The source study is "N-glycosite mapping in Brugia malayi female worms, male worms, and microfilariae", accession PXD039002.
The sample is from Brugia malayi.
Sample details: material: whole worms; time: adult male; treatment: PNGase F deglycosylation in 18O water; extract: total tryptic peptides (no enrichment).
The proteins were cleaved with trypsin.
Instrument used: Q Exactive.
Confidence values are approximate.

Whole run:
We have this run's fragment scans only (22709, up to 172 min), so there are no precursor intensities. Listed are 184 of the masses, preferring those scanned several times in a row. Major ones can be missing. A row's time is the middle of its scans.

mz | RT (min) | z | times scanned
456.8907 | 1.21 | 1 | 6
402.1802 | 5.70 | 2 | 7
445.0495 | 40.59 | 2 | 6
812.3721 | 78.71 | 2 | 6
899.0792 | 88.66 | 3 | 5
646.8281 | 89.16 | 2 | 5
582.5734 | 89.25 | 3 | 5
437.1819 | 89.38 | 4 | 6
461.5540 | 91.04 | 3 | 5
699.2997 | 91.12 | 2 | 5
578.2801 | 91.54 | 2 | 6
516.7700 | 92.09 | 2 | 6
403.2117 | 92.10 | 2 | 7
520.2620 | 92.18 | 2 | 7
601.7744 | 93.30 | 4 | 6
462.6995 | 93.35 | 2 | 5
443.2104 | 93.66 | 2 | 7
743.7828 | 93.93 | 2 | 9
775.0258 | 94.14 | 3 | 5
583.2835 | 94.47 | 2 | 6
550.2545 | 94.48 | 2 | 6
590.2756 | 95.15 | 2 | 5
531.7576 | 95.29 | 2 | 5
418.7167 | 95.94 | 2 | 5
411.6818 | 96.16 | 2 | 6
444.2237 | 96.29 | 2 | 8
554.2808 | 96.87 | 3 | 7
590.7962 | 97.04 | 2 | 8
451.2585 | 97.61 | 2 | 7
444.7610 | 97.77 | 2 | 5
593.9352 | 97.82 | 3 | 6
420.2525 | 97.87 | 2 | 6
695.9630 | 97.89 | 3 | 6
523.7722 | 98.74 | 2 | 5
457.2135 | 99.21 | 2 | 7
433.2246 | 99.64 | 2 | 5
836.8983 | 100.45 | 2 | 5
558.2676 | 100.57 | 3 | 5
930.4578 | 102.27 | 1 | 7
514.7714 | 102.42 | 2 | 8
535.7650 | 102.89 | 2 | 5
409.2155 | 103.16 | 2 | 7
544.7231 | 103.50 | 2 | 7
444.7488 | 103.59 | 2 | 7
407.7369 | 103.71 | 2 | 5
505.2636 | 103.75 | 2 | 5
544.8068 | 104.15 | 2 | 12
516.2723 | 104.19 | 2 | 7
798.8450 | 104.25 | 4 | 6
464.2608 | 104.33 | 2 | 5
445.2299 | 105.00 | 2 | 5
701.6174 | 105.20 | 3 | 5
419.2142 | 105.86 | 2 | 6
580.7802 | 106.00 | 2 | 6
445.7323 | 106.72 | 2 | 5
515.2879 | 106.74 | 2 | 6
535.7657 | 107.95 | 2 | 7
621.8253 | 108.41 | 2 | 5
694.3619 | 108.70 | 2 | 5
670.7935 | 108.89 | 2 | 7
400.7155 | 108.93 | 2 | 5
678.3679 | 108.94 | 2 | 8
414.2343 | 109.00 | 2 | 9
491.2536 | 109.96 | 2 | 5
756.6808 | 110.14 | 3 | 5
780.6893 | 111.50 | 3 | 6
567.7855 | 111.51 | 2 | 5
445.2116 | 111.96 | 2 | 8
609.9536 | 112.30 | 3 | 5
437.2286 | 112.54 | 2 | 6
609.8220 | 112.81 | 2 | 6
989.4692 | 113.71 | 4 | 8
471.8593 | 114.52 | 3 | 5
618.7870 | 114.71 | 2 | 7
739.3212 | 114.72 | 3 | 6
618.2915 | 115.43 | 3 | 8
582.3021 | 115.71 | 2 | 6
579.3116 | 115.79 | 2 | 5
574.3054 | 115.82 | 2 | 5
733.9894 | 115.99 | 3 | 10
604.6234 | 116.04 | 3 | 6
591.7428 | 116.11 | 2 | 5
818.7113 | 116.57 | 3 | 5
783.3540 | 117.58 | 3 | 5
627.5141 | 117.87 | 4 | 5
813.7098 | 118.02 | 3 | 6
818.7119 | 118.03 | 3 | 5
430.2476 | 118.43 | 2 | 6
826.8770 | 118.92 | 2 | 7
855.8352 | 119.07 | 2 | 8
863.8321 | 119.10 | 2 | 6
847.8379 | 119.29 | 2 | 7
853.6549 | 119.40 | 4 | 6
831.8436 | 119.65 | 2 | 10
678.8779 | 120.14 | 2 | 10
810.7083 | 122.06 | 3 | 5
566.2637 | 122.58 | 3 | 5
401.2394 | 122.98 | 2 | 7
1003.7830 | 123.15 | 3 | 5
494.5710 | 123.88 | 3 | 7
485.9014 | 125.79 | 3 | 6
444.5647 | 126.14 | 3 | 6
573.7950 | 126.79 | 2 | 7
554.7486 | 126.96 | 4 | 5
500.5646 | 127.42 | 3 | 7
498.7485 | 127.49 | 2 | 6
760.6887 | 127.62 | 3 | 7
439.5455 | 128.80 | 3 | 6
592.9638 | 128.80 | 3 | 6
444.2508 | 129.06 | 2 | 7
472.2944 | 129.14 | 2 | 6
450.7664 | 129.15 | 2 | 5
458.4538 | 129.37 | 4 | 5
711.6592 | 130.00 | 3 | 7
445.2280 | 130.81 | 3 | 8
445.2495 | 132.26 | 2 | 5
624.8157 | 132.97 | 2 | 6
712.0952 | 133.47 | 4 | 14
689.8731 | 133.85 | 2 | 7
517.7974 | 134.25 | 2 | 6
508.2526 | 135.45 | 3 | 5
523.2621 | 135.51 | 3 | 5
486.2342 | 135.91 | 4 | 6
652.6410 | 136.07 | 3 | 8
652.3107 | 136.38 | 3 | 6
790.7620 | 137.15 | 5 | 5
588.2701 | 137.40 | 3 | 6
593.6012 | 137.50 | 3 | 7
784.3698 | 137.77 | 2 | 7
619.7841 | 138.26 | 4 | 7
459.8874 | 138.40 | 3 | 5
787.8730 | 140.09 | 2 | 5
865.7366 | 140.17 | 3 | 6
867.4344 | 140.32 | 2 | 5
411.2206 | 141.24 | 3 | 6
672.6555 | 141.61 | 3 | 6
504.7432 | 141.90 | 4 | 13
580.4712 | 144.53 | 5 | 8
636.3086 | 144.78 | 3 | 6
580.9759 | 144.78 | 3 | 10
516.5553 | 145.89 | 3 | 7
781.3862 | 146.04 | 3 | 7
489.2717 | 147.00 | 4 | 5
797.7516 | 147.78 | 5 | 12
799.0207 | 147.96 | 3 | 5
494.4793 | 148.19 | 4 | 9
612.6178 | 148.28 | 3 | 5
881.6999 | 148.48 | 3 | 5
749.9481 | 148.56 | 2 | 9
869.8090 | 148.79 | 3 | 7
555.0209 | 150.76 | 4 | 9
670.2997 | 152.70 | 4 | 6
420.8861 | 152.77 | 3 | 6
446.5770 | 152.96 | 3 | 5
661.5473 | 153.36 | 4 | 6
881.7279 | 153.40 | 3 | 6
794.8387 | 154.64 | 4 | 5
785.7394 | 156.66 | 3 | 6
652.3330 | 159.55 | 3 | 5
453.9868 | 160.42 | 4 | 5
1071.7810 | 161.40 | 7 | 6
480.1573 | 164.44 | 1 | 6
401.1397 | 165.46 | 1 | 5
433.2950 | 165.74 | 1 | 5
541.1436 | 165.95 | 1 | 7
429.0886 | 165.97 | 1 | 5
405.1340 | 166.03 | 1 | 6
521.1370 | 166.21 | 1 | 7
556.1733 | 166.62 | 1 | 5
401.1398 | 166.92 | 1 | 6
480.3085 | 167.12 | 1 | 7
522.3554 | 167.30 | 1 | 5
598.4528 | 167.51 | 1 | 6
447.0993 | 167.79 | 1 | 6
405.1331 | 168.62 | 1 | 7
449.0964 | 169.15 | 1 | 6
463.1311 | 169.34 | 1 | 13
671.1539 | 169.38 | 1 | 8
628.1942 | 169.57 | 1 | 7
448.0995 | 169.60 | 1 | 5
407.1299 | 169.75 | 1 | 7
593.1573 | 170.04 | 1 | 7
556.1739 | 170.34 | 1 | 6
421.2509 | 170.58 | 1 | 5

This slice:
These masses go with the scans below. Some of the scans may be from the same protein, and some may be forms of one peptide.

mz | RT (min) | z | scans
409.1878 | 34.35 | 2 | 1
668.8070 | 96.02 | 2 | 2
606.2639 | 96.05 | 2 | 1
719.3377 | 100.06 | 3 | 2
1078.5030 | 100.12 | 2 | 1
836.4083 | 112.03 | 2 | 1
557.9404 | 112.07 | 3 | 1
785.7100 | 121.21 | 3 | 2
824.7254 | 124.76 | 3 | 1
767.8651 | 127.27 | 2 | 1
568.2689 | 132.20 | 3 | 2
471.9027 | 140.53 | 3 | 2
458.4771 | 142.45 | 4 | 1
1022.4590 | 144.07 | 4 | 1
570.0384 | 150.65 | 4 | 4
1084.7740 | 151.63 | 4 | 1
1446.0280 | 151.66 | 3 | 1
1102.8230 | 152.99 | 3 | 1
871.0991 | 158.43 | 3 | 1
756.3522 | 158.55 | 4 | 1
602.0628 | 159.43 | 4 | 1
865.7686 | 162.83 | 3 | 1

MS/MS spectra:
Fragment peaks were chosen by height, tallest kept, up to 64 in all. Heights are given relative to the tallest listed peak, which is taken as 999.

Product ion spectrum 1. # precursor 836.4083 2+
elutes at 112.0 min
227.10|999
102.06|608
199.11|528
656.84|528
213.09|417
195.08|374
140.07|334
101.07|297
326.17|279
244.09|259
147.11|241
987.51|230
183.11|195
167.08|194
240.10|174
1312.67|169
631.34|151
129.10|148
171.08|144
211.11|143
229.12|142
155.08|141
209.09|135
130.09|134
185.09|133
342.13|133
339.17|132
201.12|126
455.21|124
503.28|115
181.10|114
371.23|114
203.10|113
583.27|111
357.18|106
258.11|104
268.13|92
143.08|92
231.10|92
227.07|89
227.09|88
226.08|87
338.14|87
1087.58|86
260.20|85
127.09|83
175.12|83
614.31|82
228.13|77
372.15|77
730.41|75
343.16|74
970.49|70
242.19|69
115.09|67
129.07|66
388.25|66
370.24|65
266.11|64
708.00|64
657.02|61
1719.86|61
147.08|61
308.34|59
Peak labels: {"101.07": "Imm-Q", "102.06": "a1", "129.10": "y1-H2O", "130.09": "y1-NH3", "147.11": "y1", "203.10": "a2", "213.09": "b2-H2O", "231.10": "b2", "242.19": "y2-H2O", "260.20": "y2", "326.17": "int PEV", "339.17": "int VEQ-H2O", "342.13": "b3-H2O", "343.16": "int VQD", "357.18": "int VEQ", "370.24": "y3-H2O", "371.23": "y3-NH3", "372.15": "int QDQ", "388.25": "y3", "455.21": "int EPEV", "503.28": "y4", "583.27": "int PEVEQ", "614.31": "y5-NH3", "631.34": "y5", "656.84": "y11++", "730.41": "y6", "970.49": "y8-NH3", "987.51": "y8", "1312.67": "y11"}
Shortlist:
- ETEPEVEQVQDQLK: 99%

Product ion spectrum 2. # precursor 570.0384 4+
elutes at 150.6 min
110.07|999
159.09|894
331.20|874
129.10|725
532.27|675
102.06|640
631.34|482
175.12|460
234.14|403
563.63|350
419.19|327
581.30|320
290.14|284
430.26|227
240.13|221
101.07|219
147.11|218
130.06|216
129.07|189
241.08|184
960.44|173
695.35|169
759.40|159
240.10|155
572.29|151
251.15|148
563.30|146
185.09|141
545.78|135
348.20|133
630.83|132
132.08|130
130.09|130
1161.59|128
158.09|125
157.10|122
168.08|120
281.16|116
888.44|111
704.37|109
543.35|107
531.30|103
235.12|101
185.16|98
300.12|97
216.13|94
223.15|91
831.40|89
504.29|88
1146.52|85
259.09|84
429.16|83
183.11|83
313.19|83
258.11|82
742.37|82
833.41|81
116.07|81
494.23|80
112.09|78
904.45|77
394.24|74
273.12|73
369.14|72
Peak labels: {"101.07": "Imm-Q", "102.06": "a1", "110.07": "Imm-H", "112.09": "Imm-R-NH3", "129.07": "int AG", "158.09": "y1-NH3", "175.12": "y1", "223.15": "int IH-CO", "240.10": "int EQ-H2O", "240.13": "b2-H2O", "241.08": "int EE-H2O", "251.15": "int IH", "258.11": "int EQ", "259.09": "int EE", "273.12": "y2-NH3", "290.14": "y2", "348.20": "int PIH", "419.19": "y3", "532.27": "y4", "545.78": "b10++", "572.29": "b11-H2O++", "581.30": "b11++", "630.83": "b12++", "631.34": "y5", "695.35": "b13++", "742.37": "y6-NH3", "759.40": "y6", "888.44": "y7", "1161.59": "b11"}
Shortlist:
- EKPIHLAGDEAVEEQVIEDR: 98%

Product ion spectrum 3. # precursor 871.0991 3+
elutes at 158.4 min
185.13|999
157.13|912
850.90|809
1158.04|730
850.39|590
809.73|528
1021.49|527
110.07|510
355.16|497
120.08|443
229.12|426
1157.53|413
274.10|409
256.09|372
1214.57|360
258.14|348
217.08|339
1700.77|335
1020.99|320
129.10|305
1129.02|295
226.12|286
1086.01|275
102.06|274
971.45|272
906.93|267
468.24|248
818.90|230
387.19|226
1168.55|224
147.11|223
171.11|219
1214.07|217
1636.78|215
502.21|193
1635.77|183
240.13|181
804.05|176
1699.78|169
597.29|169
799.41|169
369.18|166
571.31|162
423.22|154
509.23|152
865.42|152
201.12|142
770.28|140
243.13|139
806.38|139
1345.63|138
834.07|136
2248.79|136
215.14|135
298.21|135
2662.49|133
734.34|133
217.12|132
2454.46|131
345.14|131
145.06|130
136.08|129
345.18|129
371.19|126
Peak labels: {"102.06": "Imm-E", "110.07": "Imm-H", "129.10": "y1-H2O", "147.11": "y1", "157.13": "a2", "185.13": "b2", "256.09": "int GSE-H2O", "258.14": "y2-H2O", "274.10": "int GSE", "298.21": "b3", "355.16": "int PQE", "371.19": "int QEL", "387.19": "y3-H2O", "468.24": "int EIPQ", "509.23": "int ELHE", "571.31": "b6", "734.34": "int PQELHE", "799.41": "b8", "809.73": "y21+++", "850.39": "y14++", "850.90": "y14++ isotope", "865.42": "precursor-NH3+++", "906.93": "y15++", "971.45": "y16++", "1020.99": "y17++", "1021.49": "y17++ isotope", "1129.02": "y19++", "1157.53": "y20++", "1158.04": "y20++ isotope", "1168.55": "b21++", "1214.07": "y21++", "1214.57": "y21++ isotope", "1345.63": "y11", "1635.77": "y14-CH4SO", "1636.78": "y14-CH4SO isotope", "1699.78": "y14", "1700.77": "y14 isotope"}
Shortlist:
- IAIGSEVEIPQELHEAETM[+15.9949]LEEK: 90%

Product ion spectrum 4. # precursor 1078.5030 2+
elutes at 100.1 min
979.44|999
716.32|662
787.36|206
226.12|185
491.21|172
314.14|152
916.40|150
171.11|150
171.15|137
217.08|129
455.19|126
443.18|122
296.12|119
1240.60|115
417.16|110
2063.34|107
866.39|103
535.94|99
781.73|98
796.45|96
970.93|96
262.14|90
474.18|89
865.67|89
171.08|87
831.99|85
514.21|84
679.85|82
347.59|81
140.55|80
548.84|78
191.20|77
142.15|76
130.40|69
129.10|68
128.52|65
Peak labels: {"129.10": "y1-H2O", "171.15": "a2", "217.08": "int TD", "226.12": "int PQ", "262.14": "y2", "296.12": "int PTD-H2O", "314.14": "int PTD", "417.16": "int TDEA", "443.18": "int PTDE", "455.19": "int PQND", "474.18": "y4-NH3", "491.21": "y4", "514.21": "int PTDEA", "716.32": "y6", "787.36": "y7", "916.40": "y8", "970.93": "y18-NH3++", "979.44": "y18++", "1240.60": "b12"}
Shortlist:
- VVPTDEATDVNVEAPQNDDK: 90%

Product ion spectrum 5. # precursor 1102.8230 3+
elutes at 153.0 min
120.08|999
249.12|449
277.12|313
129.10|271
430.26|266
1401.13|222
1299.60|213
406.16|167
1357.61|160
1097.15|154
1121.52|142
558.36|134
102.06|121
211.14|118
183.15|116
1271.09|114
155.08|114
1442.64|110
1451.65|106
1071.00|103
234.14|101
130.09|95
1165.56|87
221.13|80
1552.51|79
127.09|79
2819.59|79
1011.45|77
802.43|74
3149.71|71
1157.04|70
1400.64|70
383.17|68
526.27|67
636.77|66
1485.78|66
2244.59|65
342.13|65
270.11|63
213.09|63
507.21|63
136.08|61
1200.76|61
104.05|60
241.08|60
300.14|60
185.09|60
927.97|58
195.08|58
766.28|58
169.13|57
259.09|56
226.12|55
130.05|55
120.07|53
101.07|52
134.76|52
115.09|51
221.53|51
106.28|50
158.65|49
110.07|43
Peak labels: {"101.07": "Imm-Q", "102.06": "Imm-E", "104.05": "Imm-M", "120.08": "Imm-F", "127.09": "int GP-CO", "129.10": "y1-H2O", "130.09": "y1-NH3", "155.08": "int GP", "183.15": "int PL-CO", "211.14": "int PL", "234.14": "y2", "241.08": "int EE-H2O", "249.12": "a2", "259.09": "int EE", "270.11": "int DGP", "277.12": "b2", "300.14": "int PMA", "406.16": "b3", "430.26": "y4", "507.21": "b4", "558.36": "y5", "766.28": "b7", "802.43": "y7", "1071.00": "y18++", "1097.15": "precursor-NH3+++", "1121.52": "y19++", "1157.04": "y20++", "1165.56": "y10", "1271.09": "y22++", "1299.60": "y23++", "1400.64": "y25++", "1401.13": "y25++ isotope", "1442.64": "y26-NH3++"}
Shortlist:
- FEETSDGPMATPLMTEQEFTFDEDKPVSK: 90%

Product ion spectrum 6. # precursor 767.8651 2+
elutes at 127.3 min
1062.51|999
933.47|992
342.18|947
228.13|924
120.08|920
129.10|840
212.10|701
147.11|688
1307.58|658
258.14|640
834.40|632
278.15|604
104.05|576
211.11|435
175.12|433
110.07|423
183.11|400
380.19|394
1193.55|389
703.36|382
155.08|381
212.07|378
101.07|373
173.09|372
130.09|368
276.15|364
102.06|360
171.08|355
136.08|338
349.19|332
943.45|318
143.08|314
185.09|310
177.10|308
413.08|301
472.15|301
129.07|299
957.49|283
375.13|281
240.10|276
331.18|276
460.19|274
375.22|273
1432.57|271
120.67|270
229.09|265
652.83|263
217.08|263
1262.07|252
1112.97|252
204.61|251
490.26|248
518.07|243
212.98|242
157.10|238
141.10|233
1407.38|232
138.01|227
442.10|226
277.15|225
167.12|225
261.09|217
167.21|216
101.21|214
Peak labels: {"101.07": "Imm-Q", "102.06": "Imm-E", "104.05": "Imm-M", "129.10": "y1-H2O", "130.09": "y1-NH3", "147.11": "y1", "211.11": "b2-NH3", "228.13": "b2", "258.14": "y2-H2O", "276.15": "y2", "342.18": "b3", "375.13": "int NME", "375.22": "y3", "460.19": "int MEQA", "703.36": "y6", "834.40": "y7", "933.47": "y8", "1062.51": "y9", "1193.55": "y10", "1307.58": "y11"}
Shortlist:
- LNNMEVMEQAVEK: 99%

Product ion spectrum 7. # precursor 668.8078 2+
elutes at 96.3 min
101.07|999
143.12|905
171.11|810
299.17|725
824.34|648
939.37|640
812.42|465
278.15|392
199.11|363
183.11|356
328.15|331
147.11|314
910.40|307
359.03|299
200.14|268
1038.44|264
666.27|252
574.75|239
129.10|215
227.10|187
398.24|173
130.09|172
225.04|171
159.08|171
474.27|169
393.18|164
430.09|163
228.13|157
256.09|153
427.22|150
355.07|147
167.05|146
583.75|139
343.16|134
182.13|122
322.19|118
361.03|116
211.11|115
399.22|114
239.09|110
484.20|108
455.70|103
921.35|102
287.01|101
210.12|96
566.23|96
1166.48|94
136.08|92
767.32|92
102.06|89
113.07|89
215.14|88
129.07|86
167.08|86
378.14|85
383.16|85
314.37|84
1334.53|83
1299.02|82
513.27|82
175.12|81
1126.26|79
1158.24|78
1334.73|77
Peak labels: {"101.07": "Imm-Q", "129.10": "y1-H2O", "130.09": "y1-NH3", "143.12": "a2", "147.11": "y1", "159.08": "int GT", "171.11": "b2", "200.14": "int VQ-CO", "228.13": "int VQ", "278.15": "y2", "299.17": "b3", "343.16": "int QVN[+0.9840]", "393.18": "y3", "398.24": "b4", "513.27": "b5", "574.75": "y11-H2O++", "583.75": "y11++", "666.27": "y6", "767.32": "y7", "824.34": "y8", "921.35": "y9-H2O", "939.37": "y9", "1038.44": "y10"}
Shortlist:
- AVQVN[+0.9840]GTGTDDMK: 99%

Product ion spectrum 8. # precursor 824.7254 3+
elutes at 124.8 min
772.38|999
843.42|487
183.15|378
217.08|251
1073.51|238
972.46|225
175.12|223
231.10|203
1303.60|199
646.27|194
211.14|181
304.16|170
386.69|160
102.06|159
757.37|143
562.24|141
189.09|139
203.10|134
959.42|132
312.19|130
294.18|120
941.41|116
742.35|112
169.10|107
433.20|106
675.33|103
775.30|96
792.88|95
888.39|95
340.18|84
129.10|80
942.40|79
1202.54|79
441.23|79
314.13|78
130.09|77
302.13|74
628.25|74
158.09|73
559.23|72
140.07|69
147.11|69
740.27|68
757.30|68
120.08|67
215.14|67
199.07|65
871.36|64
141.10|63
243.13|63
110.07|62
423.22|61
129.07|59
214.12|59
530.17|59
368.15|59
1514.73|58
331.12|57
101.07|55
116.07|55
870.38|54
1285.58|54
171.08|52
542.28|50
Peak labels: {"102.06": "Imm-E", "141.10": "int AP-CO", "158.09": "y1-NH3", "169.10": "int AP", "175.12": "y1", "183.15": "int PI-CO", "189.09": "a2", "199.07": "b2-H2O", "203.10": "int ET-CO", "211.14": "int PI", "214.12": "int NV", "215.14": "int IT", "217.08": "b2", "231.10": "int ET", "243.13": "int EI", "294.18": "int PIT-H2O", "302.13": "int TEA", "304.16": "y2", "312.19": "int PIT", "331.12": "int TDN", "340.18": "int PIE", "386.69": "y6++", "433.20": "y3", "441.23": "int PITE", "530.17": "b5-NH3", "542.28": "int PITET", "562.24": "y4", "628.25": "b6-H2O", "646.27": "b6", "675.33": "y5", "757.30": "b7-H2O", "757.37": "y13++", "772.38": "y6", "775.30": "b7", "792.88": "y14++", "843.42": "y7", "870.38": "b8-H2O", "871.36": "b8-NH3", "888.39": "b8", "941.41": "b9-H2O", "942.40": "b9-NH3", "959.42": "b9", "972.46": "y8", "1073.51": "y9", "1202.54": "y10", "1285.58": "y11-H2O", "1303.60": "y11"}
Shortlist:
- SETDNVEIAPITETEAPIEEER: 99%

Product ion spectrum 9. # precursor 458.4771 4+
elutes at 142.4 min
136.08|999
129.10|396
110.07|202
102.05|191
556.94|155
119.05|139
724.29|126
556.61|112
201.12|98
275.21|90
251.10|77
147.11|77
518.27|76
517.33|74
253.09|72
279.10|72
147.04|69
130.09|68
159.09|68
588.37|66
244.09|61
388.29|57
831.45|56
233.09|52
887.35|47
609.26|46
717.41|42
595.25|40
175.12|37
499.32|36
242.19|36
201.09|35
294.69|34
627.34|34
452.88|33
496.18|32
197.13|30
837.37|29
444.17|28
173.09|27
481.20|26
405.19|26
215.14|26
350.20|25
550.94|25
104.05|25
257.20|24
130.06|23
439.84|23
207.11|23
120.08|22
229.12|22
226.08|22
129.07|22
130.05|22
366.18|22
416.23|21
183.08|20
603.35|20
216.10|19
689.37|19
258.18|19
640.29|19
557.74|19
Peak labels: {"102.05": "Imm-E", "110.07": "Imm-H", "129.10": "y1-H2O", "130.09": "y1-NH3", "136.08": "Imm-Y", "147.11": "y1", "173.09": "int EA-CO", "183.08": "int EA-H2O", "201.09": "int EA", "201.12": "int DL-CO", "216.10": "int NE-CO", "226.08": "int NE-H2O", "229.12": "int DL", "242.19": "int IK", "244.09": "int NE", "251.10": "a2", "253.09": "int DH", "257.20": "y2-H2O", "258.18": "y2-NH3", "275.21": "y2", "279.10": "b2", "294.69": "y5++", "350.20": "y6-H2O++", "366.18": "int LDH", "388.29": "y3", "416.23": "y7++", "444.17": "int NEAE", "481.20": "int DLDH", "496.18": "int DHNE", "499.32": "y4-H2O", "517.33": "y4", "518.27": "y13+++", "556.61": "y14+++", "556.94": "y14+++ isotope", "557.74": "b9++", "588.37": "y5", "717.41": "y6", "831.45": "y7", "887.35": "b7"}
Shortlist:
- YDLDHNEINEAEIKK: 99%

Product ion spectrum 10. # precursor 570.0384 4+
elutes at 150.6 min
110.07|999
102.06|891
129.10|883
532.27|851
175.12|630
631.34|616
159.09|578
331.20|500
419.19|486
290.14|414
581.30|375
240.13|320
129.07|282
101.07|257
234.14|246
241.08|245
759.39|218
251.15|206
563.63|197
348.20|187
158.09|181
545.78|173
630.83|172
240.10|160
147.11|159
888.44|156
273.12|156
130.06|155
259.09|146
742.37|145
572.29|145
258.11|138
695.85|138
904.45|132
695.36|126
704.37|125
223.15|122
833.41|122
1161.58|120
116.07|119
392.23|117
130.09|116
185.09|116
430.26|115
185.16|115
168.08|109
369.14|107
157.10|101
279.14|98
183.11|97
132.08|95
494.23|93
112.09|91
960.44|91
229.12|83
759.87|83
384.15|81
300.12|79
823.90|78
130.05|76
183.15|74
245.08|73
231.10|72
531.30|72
The same precursor as scan 2 and at about the same time. Shared peaks include that scan's b13++, y1, y2, y3, y4, y5, y6 and y7.
Peak labels: {"101.07": "Imm-Q", "102.06": "a1", "110.07": "Imm-H", "112.09": "Imm-R-NH3", "129.07": "int AG", "158.09": "y1-NH3", "175.12": "y1", "223.15": "int IH-CO", "229.12": "int VE", "231.10": "int EE-CO", "240.10": "int EQ-H2O", "240.13": "b2-H2O", "241.08": "int EE-H2O", "245.08": "int DE", "251.15": "int IH", "258.11": "int EQ", "259.09": "int EE", "273.12": "y2-NH3", "290.14": "y2", "348.20": "int PIH", "419.19": "y3", "532.27": "y4", "545.78": "b10++", "572.29": "b11-H2O++", "581.30": "b11++", "630.83": "b12++", "631.34": "y5", "695.36": "b13++", "695.85": "b13++ isotope", "742.37": "y6-NH3", "759.39": "y6", "759.87": "b14++", "823.90": "b15++", "888.44": "y7", "1161.58": "b11"}
Shortlist:
- EKPIHLAGDEAVEEQVIEDR: 98%

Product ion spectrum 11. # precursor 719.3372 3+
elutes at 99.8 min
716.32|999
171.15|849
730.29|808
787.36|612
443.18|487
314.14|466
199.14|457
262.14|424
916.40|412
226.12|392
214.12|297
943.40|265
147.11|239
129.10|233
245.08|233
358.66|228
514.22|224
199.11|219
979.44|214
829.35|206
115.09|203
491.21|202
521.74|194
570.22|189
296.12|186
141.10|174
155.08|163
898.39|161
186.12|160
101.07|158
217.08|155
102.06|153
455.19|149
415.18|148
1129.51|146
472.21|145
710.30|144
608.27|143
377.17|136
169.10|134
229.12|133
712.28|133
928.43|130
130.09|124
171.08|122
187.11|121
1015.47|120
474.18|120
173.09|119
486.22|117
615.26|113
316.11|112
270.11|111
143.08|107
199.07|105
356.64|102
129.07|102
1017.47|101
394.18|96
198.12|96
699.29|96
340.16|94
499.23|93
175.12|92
The same neutral mass as scan 4, in a different charge state and at about the same time. The peaks in common include scan 4's y2, y4, y6, y7, y8 and y18++.
Peak labels: {"101.07": "Imm-Q", "102.06": "Imm-E", "129.10": "y1-H2O", "130.09": "y1-NH3", "141.10": "int AP-CO", "147.11": "y1", "155.08": "int AT-H2O", "169.10": "int AP", "171.15": "a2", "173.09": "int AT", "186.12": "int VN-CO", "198.12": "int PQ-CO", "199.07": "int TD-H2O", "199.11": "int PT", "199.14": "b2", "214.12": "int VN", "217.08": "int TD", "226.12": "int PQ", "229.12": "int VE", "245.08": "int DE", "262.14": "y2", "296.12": "int PTD-H2O", "314.14": "int PTD", "316.11": "int DEA", "340.16": "int PQN", "358.66": "y6++", "377.17": "y3", "394.18": "y7++", "443.18": "int PTDE", "455.19": "int PQND", "474.18": "y4-NH3", "491.21": "y4", "514.22": "int PTDEA", "570.22": "int PQNDD", "615.26": "int PTDEAT", "699.29": "y6-NH3", "716.32": "y6", "787.36": "y7", "898.39": "y8-H2O", "916.40": "y8", "928.43": "b9", "979.44": "y18++", "1015.47": "y9", "1129.51": "y10"}
Shortlist:
- VVPTDEATDVNVEAPQNDDK: 99%

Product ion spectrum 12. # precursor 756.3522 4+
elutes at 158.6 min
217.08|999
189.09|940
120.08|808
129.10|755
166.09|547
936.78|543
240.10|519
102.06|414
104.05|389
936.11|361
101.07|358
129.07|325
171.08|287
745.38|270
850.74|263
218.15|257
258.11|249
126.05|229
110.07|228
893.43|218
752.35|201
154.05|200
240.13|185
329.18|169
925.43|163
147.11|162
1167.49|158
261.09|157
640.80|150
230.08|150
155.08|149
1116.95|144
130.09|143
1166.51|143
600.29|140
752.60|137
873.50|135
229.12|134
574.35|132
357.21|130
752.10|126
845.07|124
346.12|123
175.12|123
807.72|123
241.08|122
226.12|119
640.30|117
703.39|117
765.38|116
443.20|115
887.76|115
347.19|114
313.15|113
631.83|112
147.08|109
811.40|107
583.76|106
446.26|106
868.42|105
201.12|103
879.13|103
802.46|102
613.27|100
Peak labels: {"101.07": "Imm-Q", "102.06": "Imm-E", "104.05": "Imm-M", "129.10": "y1-H2O", "130.09": "y1-NH3", "147.11": "y1", "189.09": "a2", "201.12": "y2-NH3", "217.08": "b2", "218.15": "y2", "329.18": "y3-H2O", "346.12": "b3", "347.19": "y3", "357.21": "int VEK", "446.26": "y4", "574.35": "y5", "703.39": "y6", "745.38": "y13++", "752.10": "precursor-NH3++++", "752.35": "precursor-NH3++++ isotope", "752.60": "precursor-NH3++++ 2nd isotope", "802.46": "y7", "807.72": "y21+++", "868.42": "y15++", "873.50": "y8", "925.43": "y16++", "936.11": "y24+++"}
Shortlist:
- SEEQQESNKLNN[+0.9840]MEVMEQAVEKVEAK: 55%
- SEEQQESNKLN[+0.9840]NMEVMEQAVEKVEAK: 15%
- SEEQQESNKLNNMEVMEQ[+0.9840]AVEKVEAK: 10%

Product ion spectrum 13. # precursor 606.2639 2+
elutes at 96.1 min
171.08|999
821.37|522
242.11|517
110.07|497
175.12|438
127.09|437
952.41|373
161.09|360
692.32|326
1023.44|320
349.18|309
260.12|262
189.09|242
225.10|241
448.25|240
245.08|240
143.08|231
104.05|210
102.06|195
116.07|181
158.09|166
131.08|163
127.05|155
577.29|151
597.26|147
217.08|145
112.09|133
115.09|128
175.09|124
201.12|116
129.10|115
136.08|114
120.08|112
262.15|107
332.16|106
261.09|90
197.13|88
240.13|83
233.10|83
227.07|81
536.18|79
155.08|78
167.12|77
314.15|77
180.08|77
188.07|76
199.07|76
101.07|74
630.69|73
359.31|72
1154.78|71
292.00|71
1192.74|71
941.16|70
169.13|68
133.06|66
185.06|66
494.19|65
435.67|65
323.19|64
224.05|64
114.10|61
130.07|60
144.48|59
Peak labels: {"102.06": "Imm-E", "104.05": "Imm-M", "112.09": "Imm-R-NH3", "158.09": "y1-NH3", "161.09": "a2", "171.08": "b2-H2O", "175.12": "y1", "189.09": "b2", "217.08": "int ED-CO", "227.07": "int ED-H2O", "233.10": "int ME-CO", "242.11": "b3-H2O", "245.08": "int ED", "260.12": "b3", "261.09": "int ME", "262.15": "y2", "332.16": "y3-NH3", "349.18": "y3", "448.25": "y4", "577.29": "y5", "597.26": "precursor-H2O++", "692.32": "y6", "821.37": "y7", "952.41": "y8", "1023.44": "y9"}
Shortlist:
- TSAMEDEVSSR: 99%

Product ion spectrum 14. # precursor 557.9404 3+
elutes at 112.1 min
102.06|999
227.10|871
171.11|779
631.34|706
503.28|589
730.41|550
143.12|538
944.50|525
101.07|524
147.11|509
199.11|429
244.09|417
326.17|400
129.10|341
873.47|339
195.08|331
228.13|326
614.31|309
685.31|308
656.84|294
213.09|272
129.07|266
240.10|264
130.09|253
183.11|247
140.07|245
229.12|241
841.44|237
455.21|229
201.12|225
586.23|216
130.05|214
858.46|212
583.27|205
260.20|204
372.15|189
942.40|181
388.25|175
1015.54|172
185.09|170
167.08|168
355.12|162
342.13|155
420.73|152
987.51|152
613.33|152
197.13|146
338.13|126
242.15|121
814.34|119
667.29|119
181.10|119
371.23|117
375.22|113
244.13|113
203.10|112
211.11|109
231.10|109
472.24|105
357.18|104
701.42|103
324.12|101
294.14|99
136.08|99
The same neutral mass as scan 1, at another charge and at about the same time. Shared peaks include that scan's y1, y2, y3, y4, y5, y6, y8 and y11++.
Peak labels: {"101.07": "Imm-Q", "102.06": "a1", "129.10": "y1-H2O", "130.09": "y1-NH3", "147.11": "y1", "199.11": "int EP-CO", "201.12": "int EV-CO", "203.10": "a2", "211.11": "int EV-H2O", "213.09": "b2-H2O", "227.10": "int EP", "228.13": "int QV", "229.12": "int EV", "231.10": "b2", "242.15": "int QL", "244.09": "int QD", "260.20": "y2", "326.17": "int PEV", "342.13": "b3-H2O", "357.18": "int VEQ", "371.23": "y3-NH3", "372.15": "int QDQ", "388.25": "y3", "420.73": "y7-H2O++", "455.21": "int EPEV", "503.28": "y4", "583.27": "int PEVEQ", "586.23": "b5", "613.33": "y5-H2O", "614.31": "y5-NH3", "631.34": "y5", "656.84": "y11++", "667.29": "b6-H2O", "685.31": "b6", "730.41": "y6", "814.34": "b7", "841.44": "y7-NH3", "858.46": "y7", "942.40": "b8", "987.51": "y8"}
Shortlist:
- ETEPEVEQVQDQLK: 99%

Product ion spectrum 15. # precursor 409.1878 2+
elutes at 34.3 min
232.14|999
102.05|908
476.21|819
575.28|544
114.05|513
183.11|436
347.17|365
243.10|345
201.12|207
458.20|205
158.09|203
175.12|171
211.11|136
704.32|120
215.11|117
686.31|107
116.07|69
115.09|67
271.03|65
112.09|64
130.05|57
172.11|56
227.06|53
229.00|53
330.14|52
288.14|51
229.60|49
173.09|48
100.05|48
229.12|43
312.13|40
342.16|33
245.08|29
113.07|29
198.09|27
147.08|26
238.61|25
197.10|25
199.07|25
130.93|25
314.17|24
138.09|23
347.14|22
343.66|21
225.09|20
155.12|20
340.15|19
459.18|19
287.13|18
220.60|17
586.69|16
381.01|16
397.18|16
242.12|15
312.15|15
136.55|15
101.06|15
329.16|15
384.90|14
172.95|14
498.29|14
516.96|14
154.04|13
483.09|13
Peak labels: {"102.05": "Imm-E", "112.09": "Imm-R-NH3", "114.05": "b1", "158.09": "y1-NH3", "175.12": "y1", "201.12": "int EV-CO", "211.11": "int EV-H2O", "215.11": "y2-NH3", "225.09": "b2-H2O", "227.06": "int ED-H2O", "229.12": "int EV", "229.60": "y4-H2O++", "232.14": "y2", "238.61": "y4++", "243.10": "b2", "245.08": "int ED", "288.14": "y5++", "314.17": "a3", "329.16": "y3-H2O", "330.14": "y3-NH3", "342.16": "b3", "343.66": "y6-H2O++", "347.17": "y3", "458.20": "y4-H2O", "459.18": "y4-NH3", "476.21": "y4", "575.28": "y5", "686.31": "y6-H2O", "704.32": "y6"}
Shortlist:
- [+42.0106]-AEVEDGR: 99%

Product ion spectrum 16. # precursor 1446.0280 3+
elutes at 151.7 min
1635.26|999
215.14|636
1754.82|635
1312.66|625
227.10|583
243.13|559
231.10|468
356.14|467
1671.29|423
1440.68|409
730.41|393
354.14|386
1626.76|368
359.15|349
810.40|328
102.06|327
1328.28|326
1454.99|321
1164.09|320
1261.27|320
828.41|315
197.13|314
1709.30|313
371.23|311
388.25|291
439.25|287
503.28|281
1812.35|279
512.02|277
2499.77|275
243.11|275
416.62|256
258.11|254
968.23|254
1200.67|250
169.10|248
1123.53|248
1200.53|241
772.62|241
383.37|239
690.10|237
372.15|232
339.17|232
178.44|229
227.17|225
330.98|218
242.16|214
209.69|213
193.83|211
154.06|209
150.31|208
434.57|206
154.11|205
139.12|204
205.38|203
Relative to scan 1, this peptide measures about 2664.26 Da heavier. The peaks in common include that scan's y3, y4, y6 and y11.
Peak labels: {"102.06": "a1", "215.14": "a2", "243.13": "b2", "354.14": "int EQN-H2O", "356.14": "int PEE", "359.15": "int TEQ", "371.23": "y3-NH3", "372.15": "int EQN", "388.25": "y3", "439.25": "b4-H2O", "503.28": "y4", "730.41": "y6", "810.40": "b7-H2O", "828.41": "b7", "1164.09": "y20++", "1312.66": "y11", "1626.76": "y28-NH3++", "1635.26": "y28++", "1754.82": "y31++"}
Shortlist:
- ELLTEQNPAAPEEESEELEVEGLKETEPEVEQVQDQLK: 60%

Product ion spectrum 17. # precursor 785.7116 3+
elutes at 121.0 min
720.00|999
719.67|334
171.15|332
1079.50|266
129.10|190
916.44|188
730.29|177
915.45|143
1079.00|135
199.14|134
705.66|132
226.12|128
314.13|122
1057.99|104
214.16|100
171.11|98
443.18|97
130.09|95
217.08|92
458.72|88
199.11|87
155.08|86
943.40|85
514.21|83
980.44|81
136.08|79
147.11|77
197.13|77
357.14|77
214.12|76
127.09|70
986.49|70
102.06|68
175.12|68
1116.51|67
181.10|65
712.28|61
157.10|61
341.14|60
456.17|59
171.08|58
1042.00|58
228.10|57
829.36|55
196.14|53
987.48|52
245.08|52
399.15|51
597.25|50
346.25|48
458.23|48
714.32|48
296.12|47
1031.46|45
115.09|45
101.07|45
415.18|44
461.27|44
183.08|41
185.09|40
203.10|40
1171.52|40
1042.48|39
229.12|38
Compared with scan 4, the neutral mass is about 199.12 Da heavier. Shifted by that mass, divided by the ion's charge: scan 4's y2 to 461.27 (y4 here), y6 to 915.45 (y8 here), y7 to 986.49 (y9 here), y18++ to 1079.00 (y20++ here).
Peak labels: {"101.07": "Imm-Q", "102.06": "Imm-E", "129.10": "y1-H2O", "130.09": "y1-NH3", "147.11": "y1", "171.15": "a2", "199.14": "b2", "346.25": "y3", "458.23": "y8++", "461.27": "y4", "719.67": "y20+++", "915.45": "y8", "986.49": "y9", "1079.00": "y20++", "1079.50": "y20++ isotope"}
Shortlist:
- VVPTDEATDVNVEAPQNDDKAK: 90%

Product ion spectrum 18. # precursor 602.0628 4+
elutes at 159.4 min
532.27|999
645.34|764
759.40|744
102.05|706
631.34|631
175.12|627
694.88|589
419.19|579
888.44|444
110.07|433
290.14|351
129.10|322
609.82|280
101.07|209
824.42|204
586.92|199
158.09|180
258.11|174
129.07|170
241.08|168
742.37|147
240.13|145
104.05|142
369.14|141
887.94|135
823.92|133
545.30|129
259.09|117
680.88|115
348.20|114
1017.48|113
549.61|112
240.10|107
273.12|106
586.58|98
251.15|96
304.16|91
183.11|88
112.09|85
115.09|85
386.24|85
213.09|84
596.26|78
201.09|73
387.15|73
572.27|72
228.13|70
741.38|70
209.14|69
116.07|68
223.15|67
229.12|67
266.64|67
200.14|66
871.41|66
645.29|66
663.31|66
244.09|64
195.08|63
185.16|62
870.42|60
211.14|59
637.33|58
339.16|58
Against scan 2, the neutral mass is about 128.10 Da heavier. Shared peaks include scan 2's y1, y2, y3, y4, y5, y6 and y7. Shifted by that mass, divided by the ion's charge: scan 2's b10++ to 609.82 (b11++ here), b11++ to 645.34 (b12++ here), b12++ to 694.88 (b13++ here).
Peak labels: {"101.07": "Imm-Q", "102.05": "Imm-E", "110.07": "Imm-H", "112.09": "Imm-R-NH3", "129.07": "int AG", "158.09": "y1-NH3", "175.12": "y1", "200.14": "int QV-CO", "201.09": "int EA", "211.14": "int PI", "223.15": "int IH-CO", "228.13": "int QV", "229.12": "int VE", "240.10": "int EQ-H2O", "240.13": "b2-H2O", "241.08": "int EE-H2O", "244.09": "int AGD", "251.15": "int IH", "258.11": "int EQ", "259.09": "int EE", "266.64": "y4++", "273.12": "y2-NH3", "290.14": "y2", "348.20": "int PIH", "369.14": "int EEQ-H2O", "386.24": "b3", "387.15": "int EEQ", "419.19": "y3", "532.27": "y4", "545.30": "b10++", "549.61": "b15+++", "609.82": "b11++", "631.34": "y5", "645.34": "b12++", "694.88": "b13++", "741.38": "y6-H2O", "742.37": "y6-NH3", "759.40": "y6", "823.92": "b15++", "824.42": "b15++ isotope", "870.42": "y7-H2O", "871.41": "y7-NH3", "887.94": "b16++", "888.44": "y7", "1017.48": "y8"}
Shortlist:
- KEKPIHLAGDEAVEEQVIEDR: 99%

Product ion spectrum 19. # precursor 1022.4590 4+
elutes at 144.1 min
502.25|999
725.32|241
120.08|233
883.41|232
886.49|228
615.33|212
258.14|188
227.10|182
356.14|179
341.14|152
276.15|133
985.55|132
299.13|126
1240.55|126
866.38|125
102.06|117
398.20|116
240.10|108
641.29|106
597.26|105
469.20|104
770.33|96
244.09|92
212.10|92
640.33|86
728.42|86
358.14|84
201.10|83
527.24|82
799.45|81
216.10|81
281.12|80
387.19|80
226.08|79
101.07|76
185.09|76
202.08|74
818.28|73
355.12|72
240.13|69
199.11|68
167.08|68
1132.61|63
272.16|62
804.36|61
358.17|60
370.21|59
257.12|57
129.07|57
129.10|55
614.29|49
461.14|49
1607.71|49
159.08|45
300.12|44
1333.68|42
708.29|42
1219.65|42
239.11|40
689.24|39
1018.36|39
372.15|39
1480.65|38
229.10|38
Peak labels: {"101.07": "Imm-Q", "102.06": "Imm-E", "120.08": "Imm-F", "129.10": "y1-H2O", "159.08": "int SA", "167.08": "int PS-H2O", "185.09": "int PS", "199.11": "int EP-CO", "201.10": "int PM-CO", "202.08": "int SN", "212.10": "int PN", "216.10": "a2", "226.08": "b2-H2O", "227.10": "int EP", "229.10": "int PM", "244.09": "b2", "257.12": "int QQ", "258.14": "y2-H2O", "272.16": "int SAL", "276.15": "y2", "281.12": "int PSN-H2O", "299.13": "int PSN", "341.14": "b3", "356.14": "int PEE", "358.14": "int PME", "372.15": "int NEQ", "387.19": "y3-H2O", "398.20": "int PSNV", "461.14": "int EC[+57.0215]GN", "469.20": "int PNEQ", "502.25": "y4", "527.24": "int PSNVE", "597.26": "int PNEQQ", "615.33": "y5", "640.33": "int PSNVEL", "641.29": "b6", "689.24": "int PMEC[+57.0215]GN", "725.32": "int PNEQQQ", "728.42": "y6", "770.33": "b7", "799.45": "y7", "866.38": "b8-NH3", "883.41": "b8", "886.49": "y8", "985.55": "y9", "1132.61": "y10", "1219.65": "y11", "1240.55": "y22++", "1333.68": "y12", "1607.71": "b14"}
Shortlist:
- NEPSNVELPNEQQQPMEC[+57.0215]GNEAEENSFVSALLPEEK: 90%

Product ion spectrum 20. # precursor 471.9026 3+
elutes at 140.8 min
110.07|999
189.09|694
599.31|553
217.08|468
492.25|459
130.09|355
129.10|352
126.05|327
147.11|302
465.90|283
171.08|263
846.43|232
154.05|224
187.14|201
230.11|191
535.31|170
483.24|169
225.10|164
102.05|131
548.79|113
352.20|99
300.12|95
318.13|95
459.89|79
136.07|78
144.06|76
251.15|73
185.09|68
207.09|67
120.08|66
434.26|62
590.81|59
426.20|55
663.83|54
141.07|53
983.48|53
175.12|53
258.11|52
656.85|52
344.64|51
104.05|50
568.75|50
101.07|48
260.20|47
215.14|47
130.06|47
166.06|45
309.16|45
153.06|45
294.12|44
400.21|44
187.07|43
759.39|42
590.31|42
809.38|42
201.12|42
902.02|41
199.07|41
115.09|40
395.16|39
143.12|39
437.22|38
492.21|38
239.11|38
Peak labels: {"102.05": "Imm-E", "110.07": "Imm-H", "129.10": "y1-H2O", "130.09": "y1-NH3", "147.11": "y1", "187.14": "int TI-CO", "189.09": "a2", "199.07": "b2-H2O", "201.12": "int SL", "207.09": "int HS-H2O", "215.14": "int TI", "217.08": "b2", "225.10": "int HS", "239.11": "int HT", "251.15": "int IH", "260.20": "y2", "300.12": "b3-H2O", "318.13": "b3", "352.20": "int TIH", "434.26": "y4", "465.90": "precursor-H2O+++", "483.24": "y9-H2O++", "492.25": "y9++", "535.31": "y5", "548.79": "y10++", "568.75": "b11-H2O++", "590.31": "y11-H2O++", "590.81": "y11-H2O++ isotope", "599.31": "y11++", "663.83": "y12++", "759.39": "y7", "846.43": "y8", "983.48": "y9"}
Shortlist:
- SETIHSSHTSSLK: 99%

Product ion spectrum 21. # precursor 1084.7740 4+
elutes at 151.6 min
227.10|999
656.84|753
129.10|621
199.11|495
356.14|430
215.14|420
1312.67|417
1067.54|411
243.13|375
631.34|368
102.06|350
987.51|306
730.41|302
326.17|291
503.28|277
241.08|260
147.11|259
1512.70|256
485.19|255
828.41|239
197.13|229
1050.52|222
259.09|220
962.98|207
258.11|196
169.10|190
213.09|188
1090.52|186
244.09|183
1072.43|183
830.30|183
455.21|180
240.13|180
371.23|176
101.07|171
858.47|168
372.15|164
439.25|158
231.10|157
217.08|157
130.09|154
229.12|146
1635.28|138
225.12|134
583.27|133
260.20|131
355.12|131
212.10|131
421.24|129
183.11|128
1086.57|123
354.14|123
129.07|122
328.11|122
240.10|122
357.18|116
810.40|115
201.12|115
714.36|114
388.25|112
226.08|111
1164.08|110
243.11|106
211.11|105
Compared with scan 1, the neutral mass is about 2664.26 Da heavier. Recurring here: scan 1's y2, y3, y4, y5, y6, y8, y11 and y11++.
Peak labels: {"101.07": "Imm-Q", "102.06": "a1", "129.10": "y1-H2O", "130.09": "y1-NH3", "147.11": "y1", "169.10": "int PA", "199.11": "int PE-CO", "201.12": "int EV-CO", "211.11": "int EV-H2O", "212.10": "int NP", "213.09": "int TE-H2O", "215.14": "a2", "217.08": "int ES", "225.12": "b2-H2O", "227.10": "int PE", "229.12": "int EV", "231.10": "int TE", "240.10": "int EQ-H2O", "240.13": "int PAA", "241.08": "int EE-H2O", "243.11": "int QN", "243.13": "b2", "244.09": "int QD", "258.11": "int EQ", "259.09": "int EE", "260.20": "y2", "326.17": "int PEV", "354.14": "int EQN-H2O", "356.14": "int PEE", "357.18": "int VEQ", "371.23": "y3-NH3", "372.15": "int EQN", "388.25": "y3", "439.25": "b4-H2O", "455.21": "int EPEV", "485.19": "int PEEE", "503.28": "y4", "583.27": "int PEVEQ", "631.34": "y5", "656.84": "y11++", "714.36": "b6", "730.41": "y6", "810.40": "b7-H2O", "828.41": "b7", "858.47": "y7", "987.51": "y8", "1067.54": "b10", "1086.57": "y9", "1090.52": "y28+++", "1164.08": "y20++", "1312.67": "y11", "1512.70": "b27++", "1635.28": "y28++"}
Shortlist:
- ELLTEQNPAAPEEESEELEVEGLKETEPEVEQVQDQLK: 90%

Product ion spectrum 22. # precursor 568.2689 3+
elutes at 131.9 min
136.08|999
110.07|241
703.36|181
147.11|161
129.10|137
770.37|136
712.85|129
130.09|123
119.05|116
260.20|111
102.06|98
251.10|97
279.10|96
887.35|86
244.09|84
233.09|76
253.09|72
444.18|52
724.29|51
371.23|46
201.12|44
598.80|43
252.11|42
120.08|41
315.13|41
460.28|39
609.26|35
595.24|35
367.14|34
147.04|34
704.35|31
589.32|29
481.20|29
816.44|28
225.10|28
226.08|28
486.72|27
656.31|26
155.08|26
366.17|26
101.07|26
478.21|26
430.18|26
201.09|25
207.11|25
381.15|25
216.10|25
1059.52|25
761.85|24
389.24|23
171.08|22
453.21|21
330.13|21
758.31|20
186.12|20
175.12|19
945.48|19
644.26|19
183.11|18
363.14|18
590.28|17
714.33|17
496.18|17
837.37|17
Relative to scan 9, this peptide measures about 128.09 Da lighter. Shared peaks include that scan's b2, b7 and y1. Moved by the same mass: that scan's y3 to 260.20 (y2 here), y4 to 389.24 (y3 here), y5 to 460.28 (y4 here), y6 to 589.32 (y5 here), y7 to 703.36 (y6 here).
Peak labels: {"102.06": "Imm-E", "110.07": "Imm-H", "129.10": "y1-H2O", "130.09": "y1-NH3", "136.08": "Imm-Y", "147.11": "y1", "201.09": "int EA", "216.10": "int NE-CO", "225.10": "int DH-CO", "226.08": "int NE-H2O", "244.09": "int NE", "251.10": "a2", "252.11": "int HN", "253.09": "int DH", "260.20": "y2", "279.10": "b2", "315.13": "int NEA", "330.13": "int EAE", "363.14": "int HNE-H2O", "366.17": "int LDH", "367.14": "int DHN", "371.23": "y3-H2O", "381.15": "int HNE", "389.24": "y3", "444.18": "b7++", "460.28": "y4", "481.20": "int DLDH", "496.18": "int DHNE", "589.32": "y5", "598.80": "y10++", "644.26": "b5", "656.31": "y11++", "703.36": "y6", "712.85": "y12++", "758.31": "b6", "761.85": "y13-NH3++", "770.37": "y13++", "816.44": "y7", "887.35": "b7", "945.48": "y8", "1059.52": "y9"}
Shortlist:
- YDLDHNEINEAEIK: 99%

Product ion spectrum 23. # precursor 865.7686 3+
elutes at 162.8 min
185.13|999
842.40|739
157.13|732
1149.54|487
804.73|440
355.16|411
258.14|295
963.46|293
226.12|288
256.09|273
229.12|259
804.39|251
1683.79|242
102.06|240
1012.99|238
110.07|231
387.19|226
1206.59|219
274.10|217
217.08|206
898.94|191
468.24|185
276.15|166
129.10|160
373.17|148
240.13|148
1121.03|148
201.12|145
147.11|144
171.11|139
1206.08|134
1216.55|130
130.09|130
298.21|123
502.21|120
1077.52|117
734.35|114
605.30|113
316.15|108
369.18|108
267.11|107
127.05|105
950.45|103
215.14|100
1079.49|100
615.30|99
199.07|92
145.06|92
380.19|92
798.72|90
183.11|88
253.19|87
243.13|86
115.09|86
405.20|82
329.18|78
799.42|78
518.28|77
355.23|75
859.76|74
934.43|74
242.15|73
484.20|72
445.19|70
Against scan 3, this peptide measures about 15.99 Da lighter. Recurring here: that scan's b2, b3, b8 and y1. Moved by the same mass, divided by the ion's charge: that scan's y14 to 1683.79, y14++ to 842.40, y15++ to 898.94, y16++ to 963.46, y17++ to 1012.99.
Peak labels: {"102.06": "Imm-E", "110.07": "Imm-H", "127.05": "int GS-H2O", "129.10": "y1-H2O", "130.09": "y1-NH3", "145.06": "int GS", "147.11": "y1", "157.13": "a2", "171.11": "int IG", "185.13": "b2", "199.07": "int SE-H2O", "201.12": "int EV-CO", "215.14": "int EI-CO", "217.08": "int SE", "226.12": "int PQ", "229.12": "int EV", "242.15": "int AIG", "243.13": "int EI", "256.09": "int GSE-H2O", "258.14": "y2-H2O", "267.11": "int HE", "274.10": "int GSE", "276.15": "y2", "298.21": "b3", "316.15": "int SEV", "329.18": "int AIGS", "355.16": "int PQE", "355.23": "b4", "373.17": "int GSEV", "380.19": "int ELH", "387.19": "y3-H2O", "405.20": "y3", "445.19": "int SEVE", "468.24": "int EIPQ", "518.28": "y4", "605.30": "int PQELH", "734.35": "int PQELHE", "799.42": "b8", "804.39": "y21+++", "804.73": "y21+++ isotope", "842.40": "y14++", "859.76": "precursor-H2O+++", "898.94": "y15++", "950.45": "y8", "963.46": "y16++", "1012.99": "y17++", "1077.52": "y18++", "1079.49": "y9", "1121.03": "y19++", "1149.54": "y20++", "1206.08": "y21++", "1206.59": "y21++ isotope", "1216.55": "y10", "1683.79": "y14"}
Shortlist:
- IAIGSEVEIPQELHEAETMLEEK: 99%

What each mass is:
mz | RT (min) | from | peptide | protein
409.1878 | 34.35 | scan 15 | [+42.0106]-AEVEDGR | Bm5950, isoform a (A0A0J9XPZ5)
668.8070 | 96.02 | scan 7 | AVQVN[+0.9840]GTGTDDMK | Bm5950, isoform a (A0A0J9XPZ5)
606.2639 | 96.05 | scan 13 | TSAMEDEVSSR | Bm5950, isoform a (A0A0J9XPZ5)
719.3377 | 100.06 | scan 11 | VVPTDEATDVNVEAPQNDDK | Bm5950, isoform a (A0A0J9XPZ5)
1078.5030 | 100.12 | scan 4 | VVPTDEATDVNVEAPQNDDK | Bm5950, isoform a (A0A0J9XPZ5)
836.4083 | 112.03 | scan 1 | ETEPEVEQVQDQLK | Bm5950, isoform a (A0A0J9XPZ5)
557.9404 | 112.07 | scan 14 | ETEPEVEQVQDQLK | Bm5950, isoform a (A0A0J9XPZ5)
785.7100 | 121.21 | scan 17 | VVPTDEATDVNVEAPQNDDKAK | Bm5950, isoform a (A0A0J9XPZ5)
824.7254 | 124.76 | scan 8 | SETDNVEIAPITETEAPIEEER | Bm5950, isoform a (A0A0J9XPZ5)
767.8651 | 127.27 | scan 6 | LNNMEVMEQAVEK | Bm5950, isoform a (A0A0J9XPZ5)
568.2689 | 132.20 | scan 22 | YDLDHNEINEAEIK | Bm5950, isoform a (A0A0J9XPZ5)
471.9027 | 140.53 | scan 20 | SETIHSSHTSSLK | Bm5950, isoform a (A0A0J9XPZ5)
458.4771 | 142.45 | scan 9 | YDLDHNEINEAEIKK | Bm5950, isoform a (A0A0J9XPZ5)
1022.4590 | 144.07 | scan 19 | NEPSNVELPNEQQQPMEC[+57.0215]GNEAEENSFVSALLPEEK | Bm5950, isoform a (A0A0J9XPZ5)
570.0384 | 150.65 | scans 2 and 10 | EKPIHLAGDEAVEEQVIEDR | Bm5950, isoform a (A0A0J9XPZ5)
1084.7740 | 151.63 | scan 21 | ELLTEQNPAAPEEESEELEVEGLKETEPEVEQVQDQLK | Bm5950, isoform a (A0A0J9XPZ5)
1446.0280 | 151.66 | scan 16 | ELLTEQNPAAPEEESEELEVEGLKETEPEVEQVQDQLK (uncertain) | Bm5950, isoform a (A0A0J9XPZ5), if the peptide is right
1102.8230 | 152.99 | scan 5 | FEETSDGPMATPLMTEQEFTFDEDKPVSK | Bm5950, isoform a (A0A0J9XPZ5)
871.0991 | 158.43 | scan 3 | IAIGSEVEIPQELHEAETM[+15.9949]LEEK | Bm5950, isoform a (A0A0J9XPZ5)
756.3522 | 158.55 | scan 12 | SEEQQESNKLNN[+0.9840]MEVMEQAVEKVEAK (site uncertain) | Bm5950, isoform a (A0A0J9XPZ5)
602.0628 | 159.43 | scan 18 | KEKPIHLAGDEAVEEQVIEDR | Bm5950, isoform a (A0A0J9XPZ5)
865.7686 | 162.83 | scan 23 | IAIGSEVEIPQELHEAETMLEEK | Bm5950, isoform a (A0A0J9XPZ5)

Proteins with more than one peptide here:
- Scans 1, 2, 3, 4, 5, 6, 7, 8, 9, 10, 11, 12, 13, 14, 15, 17, 18, 19, 20, 21, 22 and 23: 18 peptides of Bm5950, isoform a (Bm5950, A0A0J9XPZ5). These scans cover residues 2-21, 76-136, 187-291, 341-418 and 443-453 of its 1018 residues. Scan 16 may belong here too.